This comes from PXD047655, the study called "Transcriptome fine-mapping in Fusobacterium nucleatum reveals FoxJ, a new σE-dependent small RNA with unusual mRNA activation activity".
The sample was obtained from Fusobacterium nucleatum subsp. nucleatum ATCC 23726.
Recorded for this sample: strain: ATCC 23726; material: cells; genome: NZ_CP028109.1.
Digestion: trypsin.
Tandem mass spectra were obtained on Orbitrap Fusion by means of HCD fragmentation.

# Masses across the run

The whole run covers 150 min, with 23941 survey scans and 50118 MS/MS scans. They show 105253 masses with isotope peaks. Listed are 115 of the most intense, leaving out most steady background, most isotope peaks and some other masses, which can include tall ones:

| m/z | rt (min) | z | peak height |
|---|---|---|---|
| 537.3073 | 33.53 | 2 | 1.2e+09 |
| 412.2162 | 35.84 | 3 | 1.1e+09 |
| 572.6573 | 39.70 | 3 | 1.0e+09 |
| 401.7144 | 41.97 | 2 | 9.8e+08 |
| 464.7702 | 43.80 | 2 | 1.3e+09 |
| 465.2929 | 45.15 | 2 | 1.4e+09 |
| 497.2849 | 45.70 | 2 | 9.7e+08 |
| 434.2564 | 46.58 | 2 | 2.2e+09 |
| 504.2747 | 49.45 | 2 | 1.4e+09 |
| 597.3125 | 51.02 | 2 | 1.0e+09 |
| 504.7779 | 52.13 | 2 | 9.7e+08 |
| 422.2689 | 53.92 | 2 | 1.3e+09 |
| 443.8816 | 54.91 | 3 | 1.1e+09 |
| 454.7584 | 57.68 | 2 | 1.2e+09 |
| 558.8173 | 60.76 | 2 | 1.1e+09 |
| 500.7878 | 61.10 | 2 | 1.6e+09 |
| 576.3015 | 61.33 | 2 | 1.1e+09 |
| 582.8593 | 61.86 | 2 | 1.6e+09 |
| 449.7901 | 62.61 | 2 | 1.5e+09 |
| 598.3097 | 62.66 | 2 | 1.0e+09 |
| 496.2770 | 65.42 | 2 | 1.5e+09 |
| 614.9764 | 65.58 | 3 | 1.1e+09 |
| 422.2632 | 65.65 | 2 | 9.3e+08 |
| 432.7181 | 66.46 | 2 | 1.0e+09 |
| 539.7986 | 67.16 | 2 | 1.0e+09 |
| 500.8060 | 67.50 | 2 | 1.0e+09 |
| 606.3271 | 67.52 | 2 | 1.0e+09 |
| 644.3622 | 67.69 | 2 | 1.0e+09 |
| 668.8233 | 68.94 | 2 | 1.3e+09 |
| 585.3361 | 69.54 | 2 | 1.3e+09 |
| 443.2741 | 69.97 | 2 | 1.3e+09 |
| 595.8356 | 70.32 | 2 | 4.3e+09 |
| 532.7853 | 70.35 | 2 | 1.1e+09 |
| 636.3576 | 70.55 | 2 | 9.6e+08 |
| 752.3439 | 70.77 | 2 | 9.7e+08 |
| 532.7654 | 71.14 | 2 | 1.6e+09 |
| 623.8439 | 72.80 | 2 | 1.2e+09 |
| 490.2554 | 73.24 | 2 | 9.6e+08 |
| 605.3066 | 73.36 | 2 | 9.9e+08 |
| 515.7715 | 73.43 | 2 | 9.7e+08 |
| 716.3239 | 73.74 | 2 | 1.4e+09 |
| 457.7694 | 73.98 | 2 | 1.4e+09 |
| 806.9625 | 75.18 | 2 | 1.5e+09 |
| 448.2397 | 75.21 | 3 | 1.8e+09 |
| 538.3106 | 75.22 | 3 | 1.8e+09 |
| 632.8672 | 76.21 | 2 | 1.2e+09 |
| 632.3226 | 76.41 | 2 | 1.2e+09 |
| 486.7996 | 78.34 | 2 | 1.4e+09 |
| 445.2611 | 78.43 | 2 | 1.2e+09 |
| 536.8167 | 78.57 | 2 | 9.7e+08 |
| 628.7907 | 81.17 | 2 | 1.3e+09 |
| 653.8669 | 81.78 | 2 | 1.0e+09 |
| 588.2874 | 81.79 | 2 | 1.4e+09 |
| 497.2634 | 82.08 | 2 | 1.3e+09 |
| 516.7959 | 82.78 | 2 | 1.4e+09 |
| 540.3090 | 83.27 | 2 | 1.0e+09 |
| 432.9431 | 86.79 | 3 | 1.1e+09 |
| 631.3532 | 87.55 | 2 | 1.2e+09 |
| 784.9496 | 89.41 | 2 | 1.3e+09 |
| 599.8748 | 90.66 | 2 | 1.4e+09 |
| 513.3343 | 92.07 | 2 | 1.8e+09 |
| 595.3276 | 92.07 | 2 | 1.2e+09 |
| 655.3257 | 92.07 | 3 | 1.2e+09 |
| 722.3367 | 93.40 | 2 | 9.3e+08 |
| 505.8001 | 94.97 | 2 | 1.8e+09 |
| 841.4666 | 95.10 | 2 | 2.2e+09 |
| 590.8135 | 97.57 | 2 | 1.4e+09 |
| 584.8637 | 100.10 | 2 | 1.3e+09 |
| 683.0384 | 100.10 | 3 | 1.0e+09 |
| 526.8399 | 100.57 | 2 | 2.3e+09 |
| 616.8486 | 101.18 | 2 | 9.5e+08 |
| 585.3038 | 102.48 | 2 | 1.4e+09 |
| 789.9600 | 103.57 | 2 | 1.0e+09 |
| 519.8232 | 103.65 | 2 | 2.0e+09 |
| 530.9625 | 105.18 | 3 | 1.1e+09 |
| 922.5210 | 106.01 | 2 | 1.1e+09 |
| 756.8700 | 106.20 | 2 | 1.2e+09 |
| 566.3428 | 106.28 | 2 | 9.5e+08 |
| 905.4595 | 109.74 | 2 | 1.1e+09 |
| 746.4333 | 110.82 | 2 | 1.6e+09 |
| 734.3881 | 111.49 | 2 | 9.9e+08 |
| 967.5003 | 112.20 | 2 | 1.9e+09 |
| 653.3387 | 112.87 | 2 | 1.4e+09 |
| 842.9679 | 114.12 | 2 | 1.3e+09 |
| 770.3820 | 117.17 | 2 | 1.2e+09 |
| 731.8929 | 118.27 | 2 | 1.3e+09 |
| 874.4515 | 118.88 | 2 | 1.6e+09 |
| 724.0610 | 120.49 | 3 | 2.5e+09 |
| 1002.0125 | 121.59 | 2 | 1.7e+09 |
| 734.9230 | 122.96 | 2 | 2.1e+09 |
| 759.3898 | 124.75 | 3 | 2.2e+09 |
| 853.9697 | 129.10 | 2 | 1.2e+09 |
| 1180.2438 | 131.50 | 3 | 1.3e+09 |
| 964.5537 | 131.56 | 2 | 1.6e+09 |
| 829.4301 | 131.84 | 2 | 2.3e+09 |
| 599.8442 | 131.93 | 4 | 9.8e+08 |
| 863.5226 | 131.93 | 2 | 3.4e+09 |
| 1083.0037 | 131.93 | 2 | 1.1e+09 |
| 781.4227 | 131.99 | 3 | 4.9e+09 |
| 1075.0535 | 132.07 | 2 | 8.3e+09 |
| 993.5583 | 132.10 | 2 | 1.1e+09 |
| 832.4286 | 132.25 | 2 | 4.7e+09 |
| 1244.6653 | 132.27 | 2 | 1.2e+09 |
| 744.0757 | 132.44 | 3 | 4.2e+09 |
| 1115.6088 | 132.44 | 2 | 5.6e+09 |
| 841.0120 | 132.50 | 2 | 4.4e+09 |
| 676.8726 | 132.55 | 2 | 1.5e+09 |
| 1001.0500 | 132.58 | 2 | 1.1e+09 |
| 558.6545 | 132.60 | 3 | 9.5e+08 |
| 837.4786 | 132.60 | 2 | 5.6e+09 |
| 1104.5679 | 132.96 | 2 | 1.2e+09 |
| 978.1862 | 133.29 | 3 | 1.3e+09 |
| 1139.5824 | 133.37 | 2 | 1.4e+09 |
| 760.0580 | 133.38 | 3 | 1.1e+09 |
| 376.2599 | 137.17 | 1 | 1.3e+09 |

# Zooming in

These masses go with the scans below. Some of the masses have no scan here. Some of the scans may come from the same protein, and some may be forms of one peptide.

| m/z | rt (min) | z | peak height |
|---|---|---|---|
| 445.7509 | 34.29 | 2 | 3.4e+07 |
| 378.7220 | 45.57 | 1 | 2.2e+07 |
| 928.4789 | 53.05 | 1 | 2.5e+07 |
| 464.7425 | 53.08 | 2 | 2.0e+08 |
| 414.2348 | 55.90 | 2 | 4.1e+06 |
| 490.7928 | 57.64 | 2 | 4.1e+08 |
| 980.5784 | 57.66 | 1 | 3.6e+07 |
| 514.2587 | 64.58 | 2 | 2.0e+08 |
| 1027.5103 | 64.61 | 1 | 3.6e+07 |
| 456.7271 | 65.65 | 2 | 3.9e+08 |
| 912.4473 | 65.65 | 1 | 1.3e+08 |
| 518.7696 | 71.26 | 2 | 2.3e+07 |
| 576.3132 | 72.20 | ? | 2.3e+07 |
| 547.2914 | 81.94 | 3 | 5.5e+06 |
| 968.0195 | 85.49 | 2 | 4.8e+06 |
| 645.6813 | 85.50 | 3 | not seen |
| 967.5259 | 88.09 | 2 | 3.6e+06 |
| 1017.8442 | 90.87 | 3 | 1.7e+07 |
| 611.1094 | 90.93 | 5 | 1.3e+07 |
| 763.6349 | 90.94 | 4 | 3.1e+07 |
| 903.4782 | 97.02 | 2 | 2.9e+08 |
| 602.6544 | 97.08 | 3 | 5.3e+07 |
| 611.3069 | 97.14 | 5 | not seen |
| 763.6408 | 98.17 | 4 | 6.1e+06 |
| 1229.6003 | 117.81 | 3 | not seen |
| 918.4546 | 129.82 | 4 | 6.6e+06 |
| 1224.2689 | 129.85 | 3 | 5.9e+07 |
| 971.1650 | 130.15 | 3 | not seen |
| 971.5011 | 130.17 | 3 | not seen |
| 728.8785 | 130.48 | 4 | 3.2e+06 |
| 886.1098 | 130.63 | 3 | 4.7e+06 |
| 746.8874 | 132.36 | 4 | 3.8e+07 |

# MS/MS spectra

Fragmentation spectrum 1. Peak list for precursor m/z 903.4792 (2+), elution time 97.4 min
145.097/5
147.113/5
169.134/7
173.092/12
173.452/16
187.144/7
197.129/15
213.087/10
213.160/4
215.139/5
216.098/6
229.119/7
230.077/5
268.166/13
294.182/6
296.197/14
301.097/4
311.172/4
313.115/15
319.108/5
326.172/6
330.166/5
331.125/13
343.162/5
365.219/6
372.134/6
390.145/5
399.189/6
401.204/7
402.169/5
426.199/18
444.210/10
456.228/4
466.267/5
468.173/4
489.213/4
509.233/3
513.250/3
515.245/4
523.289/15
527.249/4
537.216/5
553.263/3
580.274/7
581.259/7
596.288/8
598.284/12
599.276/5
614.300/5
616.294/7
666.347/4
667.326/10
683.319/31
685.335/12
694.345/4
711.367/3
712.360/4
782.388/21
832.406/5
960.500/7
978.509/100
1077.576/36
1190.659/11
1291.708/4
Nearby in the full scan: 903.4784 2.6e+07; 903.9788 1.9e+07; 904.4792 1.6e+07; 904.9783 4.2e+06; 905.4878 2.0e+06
Interpreted peaks:
y1 +K 147.113
y2 +F 294.182
y3 +A 365.219
y4 +T 466.267
y5 +G 523.289
y6 +C[Carbamidomethyl] 683.319
y7 +V 782.388
y9 +PV 978.509
y10 +V 1077.576
y11 +I 1190.659
y12 +T 1291.708
b2 +AT 173.092
b4 +ID 401.204
b5 +N 515.245
b6 +T 616.294
y9-H2O 960.500
b3-H2O 268.166
b6-H2O 598.284
b7-H2O 711.367
a2 145.097
internal VP-CO 169.134
internal TI-CO 187.144
internal VP 197.129
internal IV 213.160
internal TI 215.139
internal NT 216.098
internal ID 229.119
internal DN 230.077
internal VPV 296.197
internal C[Carbamidomethyl]GT-H2O 301.097
internal DNT-H2O 313.115
internal C[Carbamidomethyl]GT 319.108
internal TID 330.166
internal DNT 331.125
internal IDN 343.162
internal C[Carbamidomethyl]GTA 390.145
internal TIDN 444.210
internal PVVC[Carbamidomethyl] 456.228
internal PVVC[Carbamidomethyl]G 513.250
internal PVVC[Carbamidomethyl]GT 614.300
Suggested sequence: ATIDNTIVPVVC[Carbamidomethyl]GTAFK
Posterior probability: 0.99
Protein: Elongation factor G (fusA, Q8R602)

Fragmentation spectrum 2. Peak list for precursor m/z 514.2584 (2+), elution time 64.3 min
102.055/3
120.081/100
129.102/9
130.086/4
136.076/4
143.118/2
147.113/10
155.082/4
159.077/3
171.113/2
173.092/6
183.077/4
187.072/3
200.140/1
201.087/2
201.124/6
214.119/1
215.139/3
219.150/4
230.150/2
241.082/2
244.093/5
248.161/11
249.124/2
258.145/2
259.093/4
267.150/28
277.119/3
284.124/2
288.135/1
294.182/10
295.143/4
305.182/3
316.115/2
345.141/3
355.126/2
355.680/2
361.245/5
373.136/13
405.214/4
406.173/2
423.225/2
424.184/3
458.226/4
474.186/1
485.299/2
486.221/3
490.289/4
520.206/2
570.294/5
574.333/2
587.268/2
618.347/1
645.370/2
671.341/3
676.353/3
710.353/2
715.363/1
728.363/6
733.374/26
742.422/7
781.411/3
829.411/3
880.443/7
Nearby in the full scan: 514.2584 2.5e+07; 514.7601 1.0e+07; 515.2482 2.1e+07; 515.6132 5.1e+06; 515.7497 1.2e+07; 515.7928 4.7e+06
Interpreted peaks:
y1 +K 147.113
y2 +T 248.161
y3 +I 361.245
y4 +E 490.289
y6 +GE 676.353
y7 +G 733.374
y8 +F 880.443
b2 +FF 295.143
y1-H2O 129.102
y1-NH3 130.086
y2-H2O 230.150
y7-H2O 715.363
a2 267.150
internal GE-CO 159.077
internal GE 187.072
internal IT 215.139
internal EE-H2O 241.082
internal GGE 244.093
internal EE 259.093
internal GEE 316.115
internal GGEE 373.136
Imm-E 102.055
Imm-F 120.081
Suggested sequence: FFGGEEITK
Posterior probability: 0.99
Protein: Elongation factor G (fusA, Q8R602)
Further peaks fit a co-eluting peptide: EATGTFEFK (2+), giving b2 201.087, y2 294.182, y3 423.225, y4 570.294, y5 671.341, y6 728.363, y7 829.411

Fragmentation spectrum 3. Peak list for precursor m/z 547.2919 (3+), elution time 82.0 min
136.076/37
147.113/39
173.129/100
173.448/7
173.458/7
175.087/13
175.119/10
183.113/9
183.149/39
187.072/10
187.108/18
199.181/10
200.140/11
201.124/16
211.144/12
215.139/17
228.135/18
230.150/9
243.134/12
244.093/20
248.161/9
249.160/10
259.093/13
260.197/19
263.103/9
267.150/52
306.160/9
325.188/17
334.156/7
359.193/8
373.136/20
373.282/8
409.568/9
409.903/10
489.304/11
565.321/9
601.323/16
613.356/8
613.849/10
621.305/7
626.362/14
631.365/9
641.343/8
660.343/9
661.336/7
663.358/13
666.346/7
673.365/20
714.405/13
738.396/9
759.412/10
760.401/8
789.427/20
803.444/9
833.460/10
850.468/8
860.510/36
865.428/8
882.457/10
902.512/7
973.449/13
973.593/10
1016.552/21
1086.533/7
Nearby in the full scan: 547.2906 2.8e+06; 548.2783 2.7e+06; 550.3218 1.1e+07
Against scan 2, the neutral mass is about 612.35 Da heavier. The peaks in common include scan 2's y1. Moved by the same mass: that scan's y2 to 860.510 (y7 here), y3 to 973.593 (y8 here).
Interpreted peaks:
y1 +K 147.113
y2 +I 260.197
y3 +I 373.282
y5 +EE 631.365
y7 +TK 860.510
y8 +I 973.593
y12²⁺ 673.365
y5-H2O 613.356
b3-H2O 334.156
a2 267.150
internal GGE 244.093
internal TKE 359.193
internal GGEE 373.136
Suggested sequence: FFGGEEITKEEIIK
Posterior probability: 0.99
Protein: Elongation factor G (fusA, Q8R602)

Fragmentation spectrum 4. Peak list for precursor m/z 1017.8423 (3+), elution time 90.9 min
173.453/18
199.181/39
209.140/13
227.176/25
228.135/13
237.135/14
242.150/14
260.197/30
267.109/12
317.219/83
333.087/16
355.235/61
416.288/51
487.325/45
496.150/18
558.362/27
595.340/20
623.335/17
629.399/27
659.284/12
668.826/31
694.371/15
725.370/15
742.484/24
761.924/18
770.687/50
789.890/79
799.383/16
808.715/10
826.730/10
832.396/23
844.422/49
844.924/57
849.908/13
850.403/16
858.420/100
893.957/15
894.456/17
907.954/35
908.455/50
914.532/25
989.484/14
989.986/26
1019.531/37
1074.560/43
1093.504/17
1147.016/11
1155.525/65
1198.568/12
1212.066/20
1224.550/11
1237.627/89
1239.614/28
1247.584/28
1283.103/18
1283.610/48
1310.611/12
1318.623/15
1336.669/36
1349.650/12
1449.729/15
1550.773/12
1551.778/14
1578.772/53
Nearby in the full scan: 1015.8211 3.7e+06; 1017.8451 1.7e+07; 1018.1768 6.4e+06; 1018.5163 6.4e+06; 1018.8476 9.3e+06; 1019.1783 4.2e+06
Interpreted peaks:
y2 +LK 260.197
y3 +G 317.219
y4 +V 416.288
y5 +A 487.325
y6 +A 558.362
y7 +A 629.399
y8 +I 742.484
y10 +GD 914.532
y11 +C[Carbamidomethyl] 1074.560
y12 +Y 1237.627
b2 +IL 227.176
b3 +Q 355.235
b5 +MH 623.335
b6 +A 694.371
b11²⁺ 668.826
b12 +I 1449.729
b12²⁺ 725.370
b13 +E 1578.772
b13²⁺ 789.890
b14²⁺ +H 858.420
b15²⁺ +V 907.954
b16²⁺ +Y 989.484
b19²⁺ +C[Carbamidomethyl]GD 1155.525
b20²⁺ +I 1212.066
b21²⁺ +A 1247.584
b22²⁺ +A 1283.103
b23²⁺ +A 1318.623
b14-NH3²⁺ 849.908
b19-NH3²⁺ 1147.016
a2 199.181
a5 595.340
a13 1550.773
internal HV-CO 209.140
internal AVG 228.135
internal HV 237.135
internal LQ 242.150
internal EH 267.109
internal C[Carbamidomethyl]GD 333.087
internal YC[Carbamidomethyl]GD 496.150
b14-NH3²⁺ 13C 850.403
b15²⁺ 13C 908.455
b16²⁺ 13C 989.986
b22²⁺ 13C 1283.610
a13 13C 1551.778
Suggested sequence: ILQMHANNREEIEHVYC[Carbamidomethyl]GDIAAAVGLK
Posterior probability: 0.99
Protein: Elongation factor G (fusA, Q8R602)

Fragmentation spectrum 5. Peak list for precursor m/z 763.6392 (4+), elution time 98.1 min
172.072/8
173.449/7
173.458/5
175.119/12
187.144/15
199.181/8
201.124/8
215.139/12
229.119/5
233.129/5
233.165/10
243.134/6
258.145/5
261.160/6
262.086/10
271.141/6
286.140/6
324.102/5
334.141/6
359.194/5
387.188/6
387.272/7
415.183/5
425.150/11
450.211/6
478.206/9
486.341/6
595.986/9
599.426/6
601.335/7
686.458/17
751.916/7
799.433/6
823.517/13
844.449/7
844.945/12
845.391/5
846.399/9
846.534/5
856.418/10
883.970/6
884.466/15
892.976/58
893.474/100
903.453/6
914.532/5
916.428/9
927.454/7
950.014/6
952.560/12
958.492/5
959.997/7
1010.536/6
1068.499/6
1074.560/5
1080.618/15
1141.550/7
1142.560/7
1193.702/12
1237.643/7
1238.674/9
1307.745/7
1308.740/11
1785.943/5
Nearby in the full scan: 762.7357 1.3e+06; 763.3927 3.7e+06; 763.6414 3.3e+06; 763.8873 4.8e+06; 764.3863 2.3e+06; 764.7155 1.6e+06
The same neutral mass as scan 4, at another charge, but 7 min later. Recurring here: that scan's y10, y11 and y12.
Interpreted peaks:
y10 914.532
y11 +C[Carbamidomethyl] 1074.560
y12 +Y 1237.643
a2 199.181
Suggested sequence: ILQMHANNREEIEHVYC[Carbamidomethyl]GDIAAAVGLK
Posterior probability: 0.60
Protein: Elongation factor G (fusA, Q8R602), if the peptide is right

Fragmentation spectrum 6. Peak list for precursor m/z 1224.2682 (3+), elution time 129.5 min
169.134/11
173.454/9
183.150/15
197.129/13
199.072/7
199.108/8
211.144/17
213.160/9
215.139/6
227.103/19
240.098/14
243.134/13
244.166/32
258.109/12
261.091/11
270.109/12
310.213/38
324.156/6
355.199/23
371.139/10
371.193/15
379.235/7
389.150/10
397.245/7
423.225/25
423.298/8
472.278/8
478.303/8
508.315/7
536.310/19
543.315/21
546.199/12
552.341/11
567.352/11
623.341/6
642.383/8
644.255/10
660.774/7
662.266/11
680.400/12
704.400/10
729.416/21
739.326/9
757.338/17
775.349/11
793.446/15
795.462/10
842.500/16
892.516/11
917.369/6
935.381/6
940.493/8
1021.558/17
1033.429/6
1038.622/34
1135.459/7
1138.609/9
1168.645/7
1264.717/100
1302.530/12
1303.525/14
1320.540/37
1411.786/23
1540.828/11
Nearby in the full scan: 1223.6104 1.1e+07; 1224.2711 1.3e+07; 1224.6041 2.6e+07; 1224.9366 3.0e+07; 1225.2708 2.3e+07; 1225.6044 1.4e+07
Interpreted peaks:
y2 +PK 244.166
y4 +VE 472.278
y5 +A 543.315
y6 +V 642.383
y7 +S 729.416
y8 +I 842.500
y10 +PV 1038.622
y12 +PE 1264.717
y13 +F 1411.786
y14 +E 1540.828
b7 662.266
b8 +L 775.349
b9 +C[Carbamidomethyl] 935.381
b11 +AE 1135.459
b13 +NA 1320.540
y3-H2O 355.199
b2-H2O 199.072
b3-H2O 270.109
b7-H2O 644.255
b8-H2O 757.338
b9-H2O 917.369
b13-H2O 1302.530
b13-NH3 1303.525
internal PV-CO 169.134
internal PI-CO 183.150
internal PV 197.129
internal PE-CO 199.108
internal PI 211.144
internal IV 213.160
internal TL 215.139
internal PE 227.103
internal EQ-H2O 240.098
internal LE 243.134
internal EQ 258.109
internal ME 261.091
internal PIV 310.213
internal PEP 324.156
internal EQM-H2O 371.139
internal LEQ 371.193
internal EQM 389.150
internal PVIS 397.245
internal PEPV 423.225
internal PIVL 423.298
internal PEPVI 536.310
internal PIVLE 552.341
internal PVISVA 567.352
internal PEPVIS 623.341
internal PIVLEQ 680.400
Suggested sequence: DTATGDTLC[Carbamidomethyl]AENAPIVLEQMEFPEPVISVAVEPK
Posterior probability: 0.90
Protein: Elongation factor G (fusA, Q8R602)

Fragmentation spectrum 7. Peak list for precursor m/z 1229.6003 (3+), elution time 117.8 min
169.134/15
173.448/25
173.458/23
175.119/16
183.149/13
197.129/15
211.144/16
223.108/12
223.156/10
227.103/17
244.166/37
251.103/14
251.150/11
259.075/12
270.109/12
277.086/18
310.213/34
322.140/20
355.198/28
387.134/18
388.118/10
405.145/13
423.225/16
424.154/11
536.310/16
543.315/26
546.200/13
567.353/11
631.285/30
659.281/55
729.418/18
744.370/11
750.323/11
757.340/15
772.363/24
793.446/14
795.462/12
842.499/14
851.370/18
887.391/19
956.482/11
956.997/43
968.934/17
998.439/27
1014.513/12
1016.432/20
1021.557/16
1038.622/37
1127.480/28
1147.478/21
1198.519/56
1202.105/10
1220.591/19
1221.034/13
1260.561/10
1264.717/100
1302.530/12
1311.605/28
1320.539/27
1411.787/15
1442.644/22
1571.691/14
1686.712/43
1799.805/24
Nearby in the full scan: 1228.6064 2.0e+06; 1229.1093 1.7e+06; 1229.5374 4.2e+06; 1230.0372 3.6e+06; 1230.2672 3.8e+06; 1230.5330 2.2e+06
Relative to scan 6, this peptide measures about 16.00 Da heavier. The peaks in common include scan 6's b13, y2, y5, y7, y8, y10, y12 and y13.
Interpreted peaks:
y2 +PK 244.166
y5 +AVE 543.315
y7 +SV 729.418
y8 +I 842.499
y10 +PV 1038.622
y12 +PE 1264.717
y13 +F 1411.787
b13 1320.539
y3-H2O 355.198
b3-H2O 270.109
b8-H2O 757.340
b13-H2O 1302.530
internal PIV 310.213
internal EQM[Oxidation]-H2O 387.134
internal EQM[Oxidation] 405.145
internal PEPV 423.225
internal M[Oxidation]EF 424.154
internal PEPVI 536.310
internal PVISVA 567.353
Suggested sequence: DTATGDTLC[Carbamidomethyl]AENAPIVLEQM[Oxidation]EFPEPVISVAVEPK
Posterior probability: 0.60
Protein: Elongation factor G (fusA, Q8R602), if the peptide is right
Further peaks fit a co-eluting peptide: SYAAEHIDEMIAEFTTNC[Carbamidomethyl]EAR (2+), giving y1 175.119, b2 251.103, b3 322.140, b6 659.281, y6 750.323, b7 772.363, y7 851.370, b8 887.391, y8 998.439, b9 1016.432, y9 1127.480, b10 1147.478, y10 1198.519, b11 1260.561, y11 1311.605, y12 1442.644, y13 1571.691, y14 1686.712, y15 1799.805

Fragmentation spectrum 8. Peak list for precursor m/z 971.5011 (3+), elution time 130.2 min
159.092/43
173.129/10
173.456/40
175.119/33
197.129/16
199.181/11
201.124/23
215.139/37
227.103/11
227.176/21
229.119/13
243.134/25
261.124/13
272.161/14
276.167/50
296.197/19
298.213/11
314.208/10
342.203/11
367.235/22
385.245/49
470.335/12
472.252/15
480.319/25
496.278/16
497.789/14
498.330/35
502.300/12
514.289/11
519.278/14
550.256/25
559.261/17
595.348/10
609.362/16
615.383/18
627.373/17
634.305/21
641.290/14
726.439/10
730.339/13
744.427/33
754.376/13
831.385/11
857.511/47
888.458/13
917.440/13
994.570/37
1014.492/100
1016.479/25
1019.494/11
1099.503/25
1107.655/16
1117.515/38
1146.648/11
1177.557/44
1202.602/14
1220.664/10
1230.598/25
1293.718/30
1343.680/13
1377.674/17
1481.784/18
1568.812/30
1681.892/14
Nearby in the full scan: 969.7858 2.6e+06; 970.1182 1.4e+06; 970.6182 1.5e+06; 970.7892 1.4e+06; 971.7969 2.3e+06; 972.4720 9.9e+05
Interpreted peaks:
y1 +R 175.119
y4 +IVD 502.300
y5 +I 615.383
y6 +E 744.427
y7 +L 857.511
y8 +H 994.570
y8²⁺ 497.789
y9 +L 1107.655
y11 +GE 1293.718
y13 +GM 1481.784
y14 +S 1568.812
y15 +I 1681.892
b4 472.252
b6 +EE 730.339
b7 +T 831.385
b10 +GQT 1117.515
b10²⁺ 559.261
b11 +I 1230.598
b12 +I 1343.680
b10-H2O 1099.503
b10-H2O²⁺ 550.256
a11 1202.602
internal IIS-H2O 296.197
internal IIS 314.208
Suggested sequence: VRTDEETGQTIISGMGELHLEIIVDR selected as M+1
Posterior probability: 0.99
Protein: Elongation factor G (fusA, Q8R602)

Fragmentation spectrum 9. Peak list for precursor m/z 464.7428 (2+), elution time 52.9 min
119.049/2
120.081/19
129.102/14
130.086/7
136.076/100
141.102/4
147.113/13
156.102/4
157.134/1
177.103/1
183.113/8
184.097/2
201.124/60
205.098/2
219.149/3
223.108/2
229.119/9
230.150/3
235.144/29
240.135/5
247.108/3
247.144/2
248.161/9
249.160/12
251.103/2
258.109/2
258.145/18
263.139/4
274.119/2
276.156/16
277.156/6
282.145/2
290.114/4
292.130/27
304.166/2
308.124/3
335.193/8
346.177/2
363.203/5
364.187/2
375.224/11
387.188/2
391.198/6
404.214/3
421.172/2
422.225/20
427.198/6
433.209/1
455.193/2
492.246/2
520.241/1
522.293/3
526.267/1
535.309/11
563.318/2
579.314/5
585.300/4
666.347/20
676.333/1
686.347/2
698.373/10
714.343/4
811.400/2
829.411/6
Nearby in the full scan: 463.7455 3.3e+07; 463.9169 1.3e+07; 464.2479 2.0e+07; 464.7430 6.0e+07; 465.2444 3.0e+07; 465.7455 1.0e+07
Interpreted peaks:
y1 +K 147.113
y2 +E 276.156
y3 +V 375.224
y4 +F 522.293
y5 +G 579.314
y6 +S 666.347
y7 +Y 829.411
b2 +VY 263.139
y1-H2O 129.102
y1-NH3 130.086
y2-H2O 258.145
y7-H2O 811.400
a2 235.144
internal GF-CO 177.103
internal GF 205.098
internal FV-CO 219.149
internal YS-CO 223.108
internal FV 247.144
internal YS 251.103
internal SGF-H2O 274.119
internal YSG-H2O 290.114
internal SGF 292.130
internal GFV 304.166
internal YSG 308.124
internal SGFV 391.198
internal GFVE 433.209
internal YSGF 455.193
Imm-F 120.081
Imm-Y 136.076
Suggested sequence: VYSGFVEK
Posterior probability: 0.99
Protein: Elongation factor G (fusA, Q8R602)
Further peaks fit a co-eluting peptide: DLYISSTK (2+), giving b2 229.119, y2 248.161, y3 335.193, y4 422.225, y5 535.309, y6 698.373

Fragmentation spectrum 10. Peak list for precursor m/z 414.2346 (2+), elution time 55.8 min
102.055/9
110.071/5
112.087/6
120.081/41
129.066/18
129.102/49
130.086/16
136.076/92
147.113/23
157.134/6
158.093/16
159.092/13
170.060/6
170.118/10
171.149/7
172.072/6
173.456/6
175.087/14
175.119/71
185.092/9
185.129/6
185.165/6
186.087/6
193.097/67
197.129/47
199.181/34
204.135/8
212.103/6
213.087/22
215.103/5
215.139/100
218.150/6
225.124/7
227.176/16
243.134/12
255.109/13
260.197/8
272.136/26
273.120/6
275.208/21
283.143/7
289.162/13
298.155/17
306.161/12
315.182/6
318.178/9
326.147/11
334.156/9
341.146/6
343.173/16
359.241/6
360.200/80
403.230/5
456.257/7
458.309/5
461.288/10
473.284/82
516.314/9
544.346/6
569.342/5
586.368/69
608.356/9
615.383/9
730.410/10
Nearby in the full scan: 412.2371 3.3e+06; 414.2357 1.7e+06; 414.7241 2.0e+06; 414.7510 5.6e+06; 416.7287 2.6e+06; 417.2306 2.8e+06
Interpreted peaks:
y1 +R 175.119
y3 +ID 403.230
y4 +L 516.314
y5 +V 615.383
y6 +D 730.410
b2 +PD 213.087
y1-NH3 158.093
y2-H2O 272.136
y2-NH3 273.120
a2 185.092
Imm-R-NH3 112.087
Suggested sequence: PDVLIDR
Posterior probability: 0.80
Protein: Elongation factor G (fusA, Q8R602), if the peptide is right

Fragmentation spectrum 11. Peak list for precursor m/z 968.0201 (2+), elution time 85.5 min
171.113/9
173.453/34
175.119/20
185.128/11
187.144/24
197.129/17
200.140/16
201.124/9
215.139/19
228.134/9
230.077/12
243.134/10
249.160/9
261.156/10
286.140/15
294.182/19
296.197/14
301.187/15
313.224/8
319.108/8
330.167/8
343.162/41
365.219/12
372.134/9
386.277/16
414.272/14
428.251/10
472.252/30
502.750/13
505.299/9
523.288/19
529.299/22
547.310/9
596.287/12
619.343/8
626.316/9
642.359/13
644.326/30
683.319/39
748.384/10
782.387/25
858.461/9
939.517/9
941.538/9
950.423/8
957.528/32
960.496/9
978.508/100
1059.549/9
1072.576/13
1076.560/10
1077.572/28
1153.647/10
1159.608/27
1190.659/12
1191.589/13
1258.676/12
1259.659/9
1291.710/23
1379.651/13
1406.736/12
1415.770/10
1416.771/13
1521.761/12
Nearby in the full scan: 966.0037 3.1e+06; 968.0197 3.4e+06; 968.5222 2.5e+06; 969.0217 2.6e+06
Compared with scan 1, the neutral mass is about 129.08 Da heavier. The peaks in common include scan 1's y3, y5, y6, y7, y9, y10, y11 and y12. Moved by the same mass: that scan's b5 to 644.326 (b6 here).
Interpreted peaks:
y2 +FK 294.182
y3 +A 365.219
y5 +GT 523.288
y6 +C[Carbamidomethyl] 683.319
y7 +V 782.387
y9 +PV 978.508
y10 +V 1077.572
y11 +I 1190.659
y12 +T 1291.710
y13 +N[Deamidated] 1406.736
y14 +D 1521.761
b2 +KA 200.140
b3 +T 301.187
b4 +I 414.272
b5 +D 529.299
b6 +N[Deamidated] 644.326
b8 +TI 858.461
b9 +V 957.528
b11 +PV 1153.647
y9-H2O 960.496
b6-H2O 626.316
b9-H2O 939.517
a4 386.277
internal TI-CO 187.144
internal VP 197.129
internal TI 215.139
internal VPV 296.197
internal C[Carbamidomethyl]GT 319.108
internal TID 330.167
Suggested sequence: KATIDN[Deamidated]TIVPVVC[Carbamidomethyl]GTAFK
Posterior probability: 0.99
Protein: Elongation factor G (fusA, Q8R602)

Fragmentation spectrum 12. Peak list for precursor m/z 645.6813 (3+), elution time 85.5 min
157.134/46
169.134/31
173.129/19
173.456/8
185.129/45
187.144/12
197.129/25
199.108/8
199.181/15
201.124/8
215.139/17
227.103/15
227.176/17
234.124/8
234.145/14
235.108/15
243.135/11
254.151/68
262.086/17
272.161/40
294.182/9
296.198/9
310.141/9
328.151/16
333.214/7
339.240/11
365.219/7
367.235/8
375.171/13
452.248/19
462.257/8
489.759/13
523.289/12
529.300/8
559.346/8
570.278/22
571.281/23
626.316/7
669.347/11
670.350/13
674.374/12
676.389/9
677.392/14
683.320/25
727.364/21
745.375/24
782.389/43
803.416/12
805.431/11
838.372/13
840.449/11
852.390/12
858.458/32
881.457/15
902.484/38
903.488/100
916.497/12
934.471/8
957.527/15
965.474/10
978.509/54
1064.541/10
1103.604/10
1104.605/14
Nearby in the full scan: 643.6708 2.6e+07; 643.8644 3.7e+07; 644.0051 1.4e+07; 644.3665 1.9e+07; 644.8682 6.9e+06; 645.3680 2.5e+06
The same neutral mass as scan 11, in a different charge state and at about the same time. The peaks in common include scan 11's b8, b9, y2, y3, y5, y6, y7 and y9.
Interpreted peaks:
y2 +FK 294.182
y3 +A 365.219
y5 +GT 523.289
y6 +C[Carbamidomethyl] 683.320
y7 +V 782.389
y8 +V 881.457
y9 +P 978.509
y9²⁺ 489.759
b5 529.300
b7 +N[Deamidated]T 745.375
b8 +I 858.458
b9 +V 957.527
b6-H2O 626.316
b7-H2O 727.364
b8-H2O 840.449
internal VPV 296.198
Suggested sequence: KATIDN[Deamidated]TIVPVVC[Carbamidomethyl]GTAFK
Posterior probability: 0.95
Protein: Elongation factor G (fusA, Q8R602)

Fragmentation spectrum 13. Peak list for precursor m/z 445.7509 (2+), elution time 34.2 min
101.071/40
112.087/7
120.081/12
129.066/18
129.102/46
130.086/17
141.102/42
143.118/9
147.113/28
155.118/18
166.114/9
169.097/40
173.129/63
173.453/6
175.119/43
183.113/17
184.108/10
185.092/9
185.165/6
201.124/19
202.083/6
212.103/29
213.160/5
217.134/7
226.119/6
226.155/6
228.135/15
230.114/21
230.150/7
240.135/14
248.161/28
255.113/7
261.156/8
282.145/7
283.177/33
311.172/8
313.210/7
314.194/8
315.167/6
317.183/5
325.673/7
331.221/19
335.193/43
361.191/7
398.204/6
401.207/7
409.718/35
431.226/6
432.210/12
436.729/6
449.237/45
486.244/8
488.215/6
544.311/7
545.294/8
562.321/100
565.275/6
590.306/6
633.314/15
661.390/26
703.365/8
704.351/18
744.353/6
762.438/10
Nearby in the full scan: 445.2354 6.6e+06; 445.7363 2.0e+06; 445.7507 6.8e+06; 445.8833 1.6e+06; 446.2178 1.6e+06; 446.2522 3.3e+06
Interpreted peaks:
y1 +K 147.113
y2 +T 248.161
y3 +S 335.193
y4 +N 449.237
y5 +L 562.321
y6 +V 661.390
y7 +T 762.438
b2 +GA 129.066
b3 +T 230.114
y1-H2O 129.102
y1-NH3 130.086
y2-H2O 230.150
y3-H2O 317.183
y4-H2O 431.226
y4-NH3 432.210
y5-H2O 544.311
y5-NH3 545.294
b3-H2O 212.103
b4-H2O 311.172
a2 101.071
internal TV-CO 173.129
internal TV-H2O 183.113
internal VL-CO 185.165
internal TV 201.124
internal NS 202.083
internal VL 213.160
internal LN 228.135
internal LNS 315.167
Suggested sequence: GATVLNSTK
Posterior probability: 0.99
Protein: Elongation factor G (fusA, Q8R602)

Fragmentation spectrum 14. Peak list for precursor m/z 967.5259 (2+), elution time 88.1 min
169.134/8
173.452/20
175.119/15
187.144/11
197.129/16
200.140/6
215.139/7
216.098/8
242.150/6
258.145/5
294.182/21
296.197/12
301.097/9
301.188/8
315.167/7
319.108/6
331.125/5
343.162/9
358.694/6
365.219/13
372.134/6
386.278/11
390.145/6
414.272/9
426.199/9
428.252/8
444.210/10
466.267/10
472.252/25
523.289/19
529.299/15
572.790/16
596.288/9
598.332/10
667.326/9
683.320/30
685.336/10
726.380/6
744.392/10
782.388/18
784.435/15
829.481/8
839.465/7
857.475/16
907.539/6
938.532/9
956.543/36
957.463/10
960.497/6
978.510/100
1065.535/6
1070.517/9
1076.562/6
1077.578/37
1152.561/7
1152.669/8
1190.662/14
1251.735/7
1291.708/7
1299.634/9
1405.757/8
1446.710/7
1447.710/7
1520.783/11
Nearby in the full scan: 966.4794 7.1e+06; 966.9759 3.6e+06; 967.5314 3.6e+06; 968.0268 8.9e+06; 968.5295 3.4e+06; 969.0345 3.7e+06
Compared with scan 12, this peptide measures about 0.98 Da lighter. The peaks in common include scan 12's b5, y2, y3, y5, y6, y7 and y9. Moved by the same mass: that scan's b7 to 744.392, b8 to 857.475, b9 to 956.543.
Interpreted peaks:
y2 +FK 294.182
y3 +A 365.219
y4 +T 466.267
y5 +G 523.289
y6 +C[Carbamidomethyl] 683.320
y7 +V 782.388
y9 +PV 978.510
y10 +V 1077.578
y11 +I 1190.662
y12 +T 1291.708
y13 +N 1405.757
y14 +D 1520.783
b2 +KA 200.140
b3 +T 301.188
b4 +I 414.272
b5 +D 529.299
b7 +NT 744.392
b8 +I 857.475
b9 +V 956.543
b11 +PV 1152.669
b12 +V 1251.735
y9-H2O 960.497
b7-H2O 726.380
b8-H2O 839.465
b9-H2O 938.532
a4 386.278
a8 829.481
internal VP-CO 169.134
internal TI-CO 187.144
internal VP 197.129
internal TI 215.139
internal NT 216.098
internal VPV 296.197
internal C[Carbamidomethyl]GT-H2O 301.097
internal C[Carbamidomethyl]GT 319.108
internal DNT 331.125
internal IDN 343.162
internal C[Carbamidomethyl]GTA 390.145
internal NTIV 428.252
internal TIDN 444.210
Suggested sequence: KATIDNTIVPVVC[Carbamidomethyl]GTAFK
Posterior probability: 0.99
Protein: Elongation factor G (fusA, Q8R602)

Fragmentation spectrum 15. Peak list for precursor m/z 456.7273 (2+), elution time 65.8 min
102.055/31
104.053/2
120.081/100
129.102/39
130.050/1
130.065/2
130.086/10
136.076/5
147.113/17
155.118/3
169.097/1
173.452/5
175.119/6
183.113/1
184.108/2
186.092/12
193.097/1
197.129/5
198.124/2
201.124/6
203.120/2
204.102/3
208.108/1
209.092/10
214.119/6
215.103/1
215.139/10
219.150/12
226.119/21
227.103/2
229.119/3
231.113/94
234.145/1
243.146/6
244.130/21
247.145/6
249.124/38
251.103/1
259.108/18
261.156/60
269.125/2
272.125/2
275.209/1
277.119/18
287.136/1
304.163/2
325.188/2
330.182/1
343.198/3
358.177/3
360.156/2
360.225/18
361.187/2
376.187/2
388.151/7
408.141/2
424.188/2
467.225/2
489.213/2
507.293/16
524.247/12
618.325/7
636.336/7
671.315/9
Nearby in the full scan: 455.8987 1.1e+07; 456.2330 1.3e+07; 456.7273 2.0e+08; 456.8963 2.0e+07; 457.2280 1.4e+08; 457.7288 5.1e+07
Interpreted peaks:
y1 +K 147.113
y2 +N 261.156
y3 +V 360.225
y4 +F 507.293
y5 +E 636.336
b2 +EF 277.119
y1-H2O 129.102
y1-NH3 130.086
y2-H2O 243.146
y2-NH3 244.130
y3-NH3 343.198
y5-H2O 618.325
b2-H2O 259.108
b3-H2O 388.151
a1 102.055
a2 249.124
internal VN 214.119
internal FV-CO 219.150
internal FV 247.145
internal EFV-H2O 358.177
internal FVN 361.187
internal EFV 376.187
internal FEF 424.188
Imm-F 120.081
Suggested sequence: EFEFVNK
Posterior probability: 0.99
Protein: Elongation factor G (fusA, Q8R602)

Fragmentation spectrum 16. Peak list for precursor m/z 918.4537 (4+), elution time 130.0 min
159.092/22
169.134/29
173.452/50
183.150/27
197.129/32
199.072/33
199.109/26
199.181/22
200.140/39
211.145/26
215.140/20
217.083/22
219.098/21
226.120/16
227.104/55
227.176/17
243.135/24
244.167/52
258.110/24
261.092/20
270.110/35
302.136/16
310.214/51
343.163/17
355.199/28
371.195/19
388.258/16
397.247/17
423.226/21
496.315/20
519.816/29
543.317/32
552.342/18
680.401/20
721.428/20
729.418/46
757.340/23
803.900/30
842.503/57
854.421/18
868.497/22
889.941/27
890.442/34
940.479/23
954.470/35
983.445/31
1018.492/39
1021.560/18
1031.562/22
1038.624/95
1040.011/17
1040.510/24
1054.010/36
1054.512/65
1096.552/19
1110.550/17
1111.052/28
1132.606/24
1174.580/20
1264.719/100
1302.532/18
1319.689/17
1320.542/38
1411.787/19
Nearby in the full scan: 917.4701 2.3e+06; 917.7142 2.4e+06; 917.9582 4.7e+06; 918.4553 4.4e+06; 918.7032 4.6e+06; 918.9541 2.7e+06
Same neutral mass as scan 6, at another charge and at about the same time. Shared peaks include scan 6's b13, y2, y5, y7, y8, y10, y12 and y13.
Interpreted peaks:
y2 +PK 244.167
y5 +AVE 543.317
y7 +SV 729.418
y8 +I 842.503
y10 +PV 1038.624
y10²⁺ 519.816
y12 +PE 1264.719
y13 +F 1411.787
b2 +DT 217.083
b13 1320.542
y3-H2O 355.199
b2-H2O 199.072
b3-H2O 270.110
b8-H2O 757.340
b13-H2O 1302.532
internal PIV 310.214
internal LEQ 371.195
internal PVIS 397.247
internal PEPV 423.226
internal PVISV 496.315
internal PIVLE 552.342
internal PIVLEQ 680.401
Suggested sequence: DTATGDTLC[Carbamidomethyl]AENAPIVLEQMEFPEPVISVAVEPK
Posterior probability: 0.90
Protein: Elongation factor G (fusA, Q8R602)

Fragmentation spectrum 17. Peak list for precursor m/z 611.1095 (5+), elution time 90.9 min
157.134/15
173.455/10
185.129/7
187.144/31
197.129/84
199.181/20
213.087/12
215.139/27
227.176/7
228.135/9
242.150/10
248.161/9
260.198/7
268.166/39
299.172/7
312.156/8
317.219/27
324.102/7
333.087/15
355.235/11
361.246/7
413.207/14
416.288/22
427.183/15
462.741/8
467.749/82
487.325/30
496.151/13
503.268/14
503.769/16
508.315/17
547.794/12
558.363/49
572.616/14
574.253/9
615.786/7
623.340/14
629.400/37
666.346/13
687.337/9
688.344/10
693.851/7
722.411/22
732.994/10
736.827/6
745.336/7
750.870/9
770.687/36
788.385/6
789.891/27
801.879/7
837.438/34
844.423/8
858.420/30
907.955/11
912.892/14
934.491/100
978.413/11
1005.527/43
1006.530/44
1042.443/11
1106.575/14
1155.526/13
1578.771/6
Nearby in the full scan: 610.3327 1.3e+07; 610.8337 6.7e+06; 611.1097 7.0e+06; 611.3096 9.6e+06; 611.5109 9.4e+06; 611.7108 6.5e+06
The same neutral mass as scan 4, at another charge and at about the same time. Shared peaks include that scan's b15²⁺, b19²⁺, y2, y3, y4, y5, y6 and y7.
Interpreted peaks:
y2 +LK 260.198
y3 +G 317.219
y4 +V 416.288
y5 +A 487.325
y6 +A 558.363
y7 +A 629.400
b2 +IL 227.176
b3 +Q 355.235
b5 +MH 623.340
b13 1578.771
b13²⁺ 789.891
b14²⁺ +H 858.420
b14³⁺ 572.616
b15²⁺ +V 907.955
b19²⁺ 1155.526
b19³⁺ 770.687
a2 199.181
internal AVG 228.135
internal AAV 242.150
internal AAVG 299.172
internal C[Carbamidomethyl]GD 333.087
internal YC[Carbamidomethyl]GD 496.151
Suggested sequence: ILQMHANNREEIEHVYC[Carbamidomethyl]GDIAAAVGLK
Posterior probability: 0.99
Protein: Elongation factor G (fusA, Q8R602)
Further peaks fit a co-eluting peptide: LTAPDVDFLTK (2+), giving b2 215.139, y2 248.161, y3 361.246, y4 508.315, y6 722.411, y7 837.438, y8 934.491, y9 1005.527, y10 1106.575

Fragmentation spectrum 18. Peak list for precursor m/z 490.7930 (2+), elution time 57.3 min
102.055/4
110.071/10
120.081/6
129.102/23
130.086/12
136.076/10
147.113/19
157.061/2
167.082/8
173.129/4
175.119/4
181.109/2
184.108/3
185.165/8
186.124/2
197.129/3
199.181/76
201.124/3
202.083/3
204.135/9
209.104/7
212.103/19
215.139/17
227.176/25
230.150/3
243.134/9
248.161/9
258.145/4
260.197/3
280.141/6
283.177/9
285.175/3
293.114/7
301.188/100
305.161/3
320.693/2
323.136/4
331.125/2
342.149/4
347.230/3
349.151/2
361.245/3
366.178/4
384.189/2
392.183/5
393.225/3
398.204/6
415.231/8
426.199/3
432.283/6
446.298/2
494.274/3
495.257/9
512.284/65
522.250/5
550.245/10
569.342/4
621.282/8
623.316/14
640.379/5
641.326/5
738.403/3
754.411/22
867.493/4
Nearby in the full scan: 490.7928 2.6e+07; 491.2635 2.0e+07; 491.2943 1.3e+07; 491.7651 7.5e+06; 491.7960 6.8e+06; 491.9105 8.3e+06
Interpreted peaks:
y1 +K 147.113
y2 +G 204.135
y3 +P 301.188
y4 +N 415.231
y5 +P 512.284
y6 +E 641.326
y7 +L 754.411
y8 +I 867.493
b2 +II 227.176
y1-H2O 129.102
y1-NH3 130.086
y2-H2O 186.124
y3-H2O 283.177
y4-NH3 398.204
y5-NH3 495.257
y6-H2O 623.316
a2 199.181
internal PN-CO 184.108
internal PN 212.103
internal LE-CO 215.139
internal LE 243.134
internal PNPG 366.178
Imm-E 102.055
Suggested sequence: IILEPNPGK
Posterior probability: 0.99
Protein: Elongation factor G (fusA, Q8R602)

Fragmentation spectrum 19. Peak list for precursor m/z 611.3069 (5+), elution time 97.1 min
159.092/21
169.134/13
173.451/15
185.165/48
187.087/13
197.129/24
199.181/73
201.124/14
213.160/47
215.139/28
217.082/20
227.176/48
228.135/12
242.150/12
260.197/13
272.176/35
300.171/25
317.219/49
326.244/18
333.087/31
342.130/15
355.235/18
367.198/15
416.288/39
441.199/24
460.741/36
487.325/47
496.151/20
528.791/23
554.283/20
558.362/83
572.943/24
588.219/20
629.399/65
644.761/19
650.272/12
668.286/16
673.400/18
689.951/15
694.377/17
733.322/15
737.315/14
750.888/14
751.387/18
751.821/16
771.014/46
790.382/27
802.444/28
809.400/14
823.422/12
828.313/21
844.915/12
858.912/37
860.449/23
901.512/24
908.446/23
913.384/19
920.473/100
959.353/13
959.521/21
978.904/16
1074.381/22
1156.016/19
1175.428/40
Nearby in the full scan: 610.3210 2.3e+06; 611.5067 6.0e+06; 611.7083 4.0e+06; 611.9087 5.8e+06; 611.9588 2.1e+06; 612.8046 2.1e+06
Against scan 17, the neutral mass is about 0.99 Da heavier. The peaks in common include that scan's b2, b3, y2, y3, y4, y5, y6 and y7. Shifted by that mass, divided by the ion's charge: scan 17's b13²⁺ to 790.382, b14²⁺ to 858.912, b14³⁺ to 572.943, b15²⁺ to 908.446, b19²⁺ to 1156.016.
Interpreted peaks:
y2 +LK 260.197
y3 +G 317.219
y4 +V 416.288
y5 +A 487.325
y6 +A 558.362
y7 +A 629.399
b2 +IL 227.176
b3 +Q 355.235
b6 +MHA 694.377
b7 +N[Deamidated] 809.400
b13²⁺ 790.382
b14²⁺ +H 858.912
b14³⁺ 572.943
b15²⁺ +V 908.446
b19²⁺ 1156.016
b19³⁺ 771.014
a2 199.181
internal AVG 228.135
internal AAV 242.150
internal C[Carbamidomethyl]GD 333.087
internal YC[Carbamidomethyl]GD 496.151
Suggested sequence: ILQMHAN[Deamidated]NREEIEHVYC[Carbamidomethyl]GDIAAAVGLK
Posterior probability: 0.85
Could also be: ILQMHANN[Deamidated]REEIEHVYC[Carbamidomethyl]GDIAAAVGLK (confidence 0.10)
Protein: Elongation factor G (fusA, Q8R602)

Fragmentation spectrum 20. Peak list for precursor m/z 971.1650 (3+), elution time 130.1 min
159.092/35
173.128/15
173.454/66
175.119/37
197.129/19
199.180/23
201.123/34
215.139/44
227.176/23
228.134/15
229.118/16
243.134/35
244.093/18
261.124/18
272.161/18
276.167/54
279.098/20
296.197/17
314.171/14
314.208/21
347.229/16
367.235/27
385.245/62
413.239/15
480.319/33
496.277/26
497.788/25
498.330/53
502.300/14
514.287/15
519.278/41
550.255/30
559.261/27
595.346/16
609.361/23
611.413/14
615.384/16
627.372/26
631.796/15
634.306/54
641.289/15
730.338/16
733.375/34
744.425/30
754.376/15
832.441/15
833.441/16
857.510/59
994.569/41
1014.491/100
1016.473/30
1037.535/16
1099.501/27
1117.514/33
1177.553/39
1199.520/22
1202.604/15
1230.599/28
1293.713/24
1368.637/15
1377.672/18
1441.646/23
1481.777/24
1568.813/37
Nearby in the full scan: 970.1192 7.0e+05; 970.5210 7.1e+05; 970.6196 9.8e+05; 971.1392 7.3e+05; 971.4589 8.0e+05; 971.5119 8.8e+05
Interpreted peaks:
y1 +R 175.119
y4 +IVD 502.300
y5 +I 615.384
y6 +E 744.425
y7 +L 857.510
y8 +H 994.569
y8²⁺ 497.788
y11 +GEL 1293.713
y13 +GM 1481.777
y14 +S 1568.813
b6 730.338
b9 +TGQ 1016.473
b10 +T 1117.514
b10²⁺ 559.261
b11 +I 1230.599
y15-H2O²⁺ 832.441
b10-H2O 1099.501
b10-H2O²⁺ 550.255
a11 1202.604
internal IIS-H2O 296.197
internal IIS 314.208
Suggested sequence: VRTDEETGQTIISGMGELHLEIIVDR
Posterior probability: 0.99
Protein: Elongation factor G (fusA, Q8R602)

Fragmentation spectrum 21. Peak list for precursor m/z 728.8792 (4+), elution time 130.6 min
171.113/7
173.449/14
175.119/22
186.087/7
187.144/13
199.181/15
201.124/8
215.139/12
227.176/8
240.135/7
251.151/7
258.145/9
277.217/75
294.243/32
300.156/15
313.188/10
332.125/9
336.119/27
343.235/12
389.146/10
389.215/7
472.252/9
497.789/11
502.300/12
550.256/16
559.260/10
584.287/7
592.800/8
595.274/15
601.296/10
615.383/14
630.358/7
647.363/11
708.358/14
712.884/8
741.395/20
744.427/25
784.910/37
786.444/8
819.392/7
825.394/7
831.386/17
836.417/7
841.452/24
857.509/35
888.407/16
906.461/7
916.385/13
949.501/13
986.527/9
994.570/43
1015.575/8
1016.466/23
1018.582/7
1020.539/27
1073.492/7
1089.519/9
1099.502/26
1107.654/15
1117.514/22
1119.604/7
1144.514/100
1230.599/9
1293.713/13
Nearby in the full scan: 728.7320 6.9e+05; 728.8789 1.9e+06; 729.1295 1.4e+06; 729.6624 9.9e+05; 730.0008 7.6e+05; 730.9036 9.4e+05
Interpreted peaks:
y1 +R 175.119
y3 +VD 389.215
y4 +I 502.300
y5 +I 615.383
y6 +E 744.427
y7 +L 857.509
y8 +H 994.570
y8²⁺ 497.789
y9 +L 1107.654
y11 +GE 1293.713
y11²⁺ 647.363
y12²⁺ +M 712.884
y13²⁺ +G 741.395
y14²⁺ +S 784.910
y15²⁺ +I 841.452
b4 472.252
b5 +E 601.296
b7 +ET 831.386
b8 +G 888.407
b9 +Q 1016.466
b10 +T 1117.514
b10²⁺ 559.260
b11 +I 1230.599
b10-H2O 1099.502
b10-H2O²⁺ 550.256
a10 1089.519
internal GQ 186.087
internal TI-CO 187.144
internal II-CO 199.181
internal IS 201.124
internal TI 215.139
internal II 227.176
internal ISG-H2O 240.135
internal LH 251.151
internal ISG 258.145
internal GEL 300.156
Suggested sequence: VRTDEETGQTIISGMGELHLEIIVDR selected as M+1
Posterior probability: 0.99
Protein: Elongation factor G (fusA, Q8R602)

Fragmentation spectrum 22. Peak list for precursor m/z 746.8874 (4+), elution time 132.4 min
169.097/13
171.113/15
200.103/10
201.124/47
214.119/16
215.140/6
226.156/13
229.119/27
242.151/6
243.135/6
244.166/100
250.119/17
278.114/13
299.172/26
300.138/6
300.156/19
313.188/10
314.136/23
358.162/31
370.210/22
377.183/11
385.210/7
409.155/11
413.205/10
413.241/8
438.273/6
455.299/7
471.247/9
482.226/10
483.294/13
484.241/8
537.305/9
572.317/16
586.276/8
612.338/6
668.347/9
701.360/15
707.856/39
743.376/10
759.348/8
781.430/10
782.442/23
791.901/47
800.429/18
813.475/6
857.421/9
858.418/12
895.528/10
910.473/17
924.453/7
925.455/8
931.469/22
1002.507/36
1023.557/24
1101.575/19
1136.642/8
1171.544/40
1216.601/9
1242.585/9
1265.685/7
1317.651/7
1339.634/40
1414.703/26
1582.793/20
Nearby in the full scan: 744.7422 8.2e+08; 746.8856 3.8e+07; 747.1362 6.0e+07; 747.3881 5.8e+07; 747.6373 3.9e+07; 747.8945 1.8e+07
Interpreted peaks:
y2 +PK 244.166
y5 +GRD 572.317
y6 +E 701.360
y7 +V 800.429
y8 +M 931.469
y9 +A 1002.507
y10 +V 1101.575
y11 +D 1216.601
y12 +T 1317.651
y13 +P 1414.703
y13²⁺ 707.856
y14²⁺ +A 743.376
y15 +P 1582.793
y15²⁺ 791.901
y16²⁺ +M 857.421
b2 +GI 171.113
b3 +Q 299.172
b4 +A 370.210
b5 +L 483.294
b8 +LDA 782.442
b9 +I 895.528
y2-H2O 226.156
a5 455.299
internal PA 169.097
internal QA 200.103
internal LD-CO 201.124
internal VN 214.119
internal LD 229.119
internal IQ 242.151
internal NY-CO 250.119
internal NY 278.114
internal MPA 300.138
internal LDA 300.156
internal IQA 313.188
internal PTD 314.136
internal VNY 377.183
internal NYM 409.155
internal PTDV 413.205
internal ALLD 413.241
internal PAPTD 482.226
internal PTDVA 484.241
Suggested sequence: GIQALLDAIVNYMPAPTDVAMVEGRDPK
Posterior probability: 0.99
Protein: Elongation factor G (fusA, Q8R602)

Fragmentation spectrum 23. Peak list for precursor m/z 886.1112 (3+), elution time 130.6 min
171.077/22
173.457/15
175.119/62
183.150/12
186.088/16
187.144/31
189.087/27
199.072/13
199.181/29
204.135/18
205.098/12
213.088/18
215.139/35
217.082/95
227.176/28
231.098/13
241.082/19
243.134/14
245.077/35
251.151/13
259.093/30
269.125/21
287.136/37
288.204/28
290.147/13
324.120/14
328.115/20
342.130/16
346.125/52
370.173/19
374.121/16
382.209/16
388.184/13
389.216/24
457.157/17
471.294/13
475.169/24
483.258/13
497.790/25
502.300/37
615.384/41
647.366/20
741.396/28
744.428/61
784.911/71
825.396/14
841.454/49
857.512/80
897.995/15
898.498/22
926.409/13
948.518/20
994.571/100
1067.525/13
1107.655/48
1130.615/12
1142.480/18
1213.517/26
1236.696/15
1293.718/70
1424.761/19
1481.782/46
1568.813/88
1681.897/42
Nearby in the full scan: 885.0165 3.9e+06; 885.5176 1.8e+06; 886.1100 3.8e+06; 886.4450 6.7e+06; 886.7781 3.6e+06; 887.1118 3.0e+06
Against scan 20, this peptide measures about 255.16 Da lighter. Shared peaks include scan 20's y5, y6, y7, y8, y8²⁺, y11, y13 and y14. Moved by the same mass: scan 20's b6 to 475.169 (b4 here).
Interpreted peaks:
y1 +R 175.119
y2 +D 290.147
y3 +V 389.216
y4 +I 502.300
y5 +I 615.384
y6 +E 744.428
y7 +L 857.512
y8 +H 994.571
y8²⁺ 497.790
y9 +L 1107.655
y10 +E 1236.696
y11 +G 1293.718
y11²⁺ 647.366
y12 +M 1424.761
y13 +G 1481.782
y13²⁺ 741.396
y14 +S 1568.813
y14²⁺ 784.911
y15 +I 1681.897
y15²⁺ 841.454
y16²⁺ +I 897.995
y17²⁺ +T 948.518
b2 +TD 217.082
b3 +E 346.125
b4 +E 475.169
b2-H2O 199.072
b3-H2O 328.115
b4-H2O 457.157
a2 189.087
internal GQ 186.088
internal TI-CO 187.144
internal II-CO 199.181
internal ET-H2O 213.088
internal TI 215.139
internal II 227.176
internal ET 231.098
internal EE-H2O 241.082
internal EL 243.134
internal DE 245.077
internal LH 251.151
internal EE 259.093
internal TGQ-H2O 269.125
internal TGQ 287.136
internal DEE 374.121
internal TGQT 388.184
y16²⁺ 13C 898.498
Suggested sequence: TDEETGQTIISGMGELHLEIIVDR
Posterior probability: 0.99
Protein: Elongation factor G (fusA, Q8R602)

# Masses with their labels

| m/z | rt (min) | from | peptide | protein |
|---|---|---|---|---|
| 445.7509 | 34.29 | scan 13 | GATVLNSTK | fusA |
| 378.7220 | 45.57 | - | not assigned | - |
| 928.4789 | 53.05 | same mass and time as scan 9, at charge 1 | VYSGFVEK | fusA |
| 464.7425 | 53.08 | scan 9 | VYSGFVEK | fusA |
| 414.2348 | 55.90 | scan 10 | PDVLIDR (uncertain) | fusA, if the peptide is right |
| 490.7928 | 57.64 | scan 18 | IILEPNPGK | fusA |
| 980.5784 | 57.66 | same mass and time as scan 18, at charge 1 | IILEPNPGK | fusA |
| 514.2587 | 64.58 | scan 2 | FFGGEEITK | fusA |
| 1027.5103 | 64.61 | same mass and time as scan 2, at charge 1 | FFGGEEITK | fusA |
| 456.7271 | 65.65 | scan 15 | EFEFVNK | fusA |
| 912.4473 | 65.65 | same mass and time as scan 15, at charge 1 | EFEFVNK | fusA |
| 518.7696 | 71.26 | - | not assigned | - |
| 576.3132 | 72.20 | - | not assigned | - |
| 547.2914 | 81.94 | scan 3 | FFGGEEITKEEIIK | fusA |
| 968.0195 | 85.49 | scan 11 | KATIDN[Deamidated]TIVPVVC[Carbamidomethyl]GTAFK | fusA |
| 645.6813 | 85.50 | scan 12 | KATIDN[Deamidated]TIVPVVC[Carbamidomethyl]GTAFK | fusA |
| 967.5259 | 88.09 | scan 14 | KATIDNTIVPVVC[Carbamidomethyl]GTAFK | fusA |
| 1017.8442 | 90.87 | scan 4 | ILQMHANNREEIEHVYC[Carbamidomethyl]GDIAAAVGLK | fusA |
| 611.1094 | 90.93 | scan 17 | ILQMHANNREEIEHVYC[Carbamidomethyl]GDIAAAVGLK | fusA |
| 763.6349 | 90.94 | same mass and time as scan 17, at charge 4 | ILQMHANNREEIEHVYC[Carbamidomethyl]GDIAAAVGLK | fusA |
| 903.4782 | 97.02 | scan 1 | ATIDNTIVPVVC[Carbamidomethyl]GTAFK | fusA |
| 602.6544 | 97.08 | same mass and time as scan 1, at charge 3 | ATIDNTIVPVVC[Carbamidomethyl]GTAFK | fusA |
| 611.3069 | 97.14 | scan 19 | ILQMHAN[Deamidated]NREEIEHVYC[Carbamidomethyl]GDIAAAVGLK (site uncertain) | fusA |
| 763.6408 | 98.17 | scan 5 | ILQMHANNREEIEHVYC[Carbamidomethyl]GDIAAAVGLK (uncertain) | fusA, if the peptide is right |
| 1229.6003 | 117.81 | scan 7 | DTATGDTLC[Carbamidomethyl]AENAPIVLEQM[Oxidation]EFPEPVISVAVEPK (uncertain) | fusA, if the peptide is right |
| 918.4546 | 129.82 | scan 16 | DTATGDTLC[Carbamidomethyl]AENAPIVLEQMEFPEPVISVAVEPK | fusA |
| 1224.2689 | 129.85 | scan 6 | DTATGDTLC[Carbamidomethyl]AENAPIVLEQMEFPEPVISVAVEPK | fusA |
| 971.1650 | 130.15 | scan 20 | VRTDEETGQTIISGMGELHLEIIVDR | fusA |
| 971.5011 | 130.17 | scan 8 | VRTDEETGQTIISGMGELHLEIIVDR selected as M+1 | fusA |
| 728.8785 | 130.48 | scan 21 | VRTDEETGQTIISGMGELHLEIIVDR selected as M+1 | fusA |
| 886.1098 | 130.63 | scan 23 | TDEETGQTIISGMGELHLEIIVDR | fusA |
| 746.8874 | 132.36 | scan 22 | GIQALLDAIVNYMPAPTDVAMVEGRDPK | fusA |

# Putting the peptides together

- Scans 1, 2, 3, 4, 6, 8, 9, 11, 12, 13, 14, 15, 16, 17, 18, 19, 20, 21, 22 and 23: 13 peptides of Elongation factor G (fusA, Q8R602). These scans cover residues 231-244, 248-265, 268-295, 332-348, 357-417, 441-466 and 513-528 of its 693 residues. Scans 5, 7 and 10 may belong here too.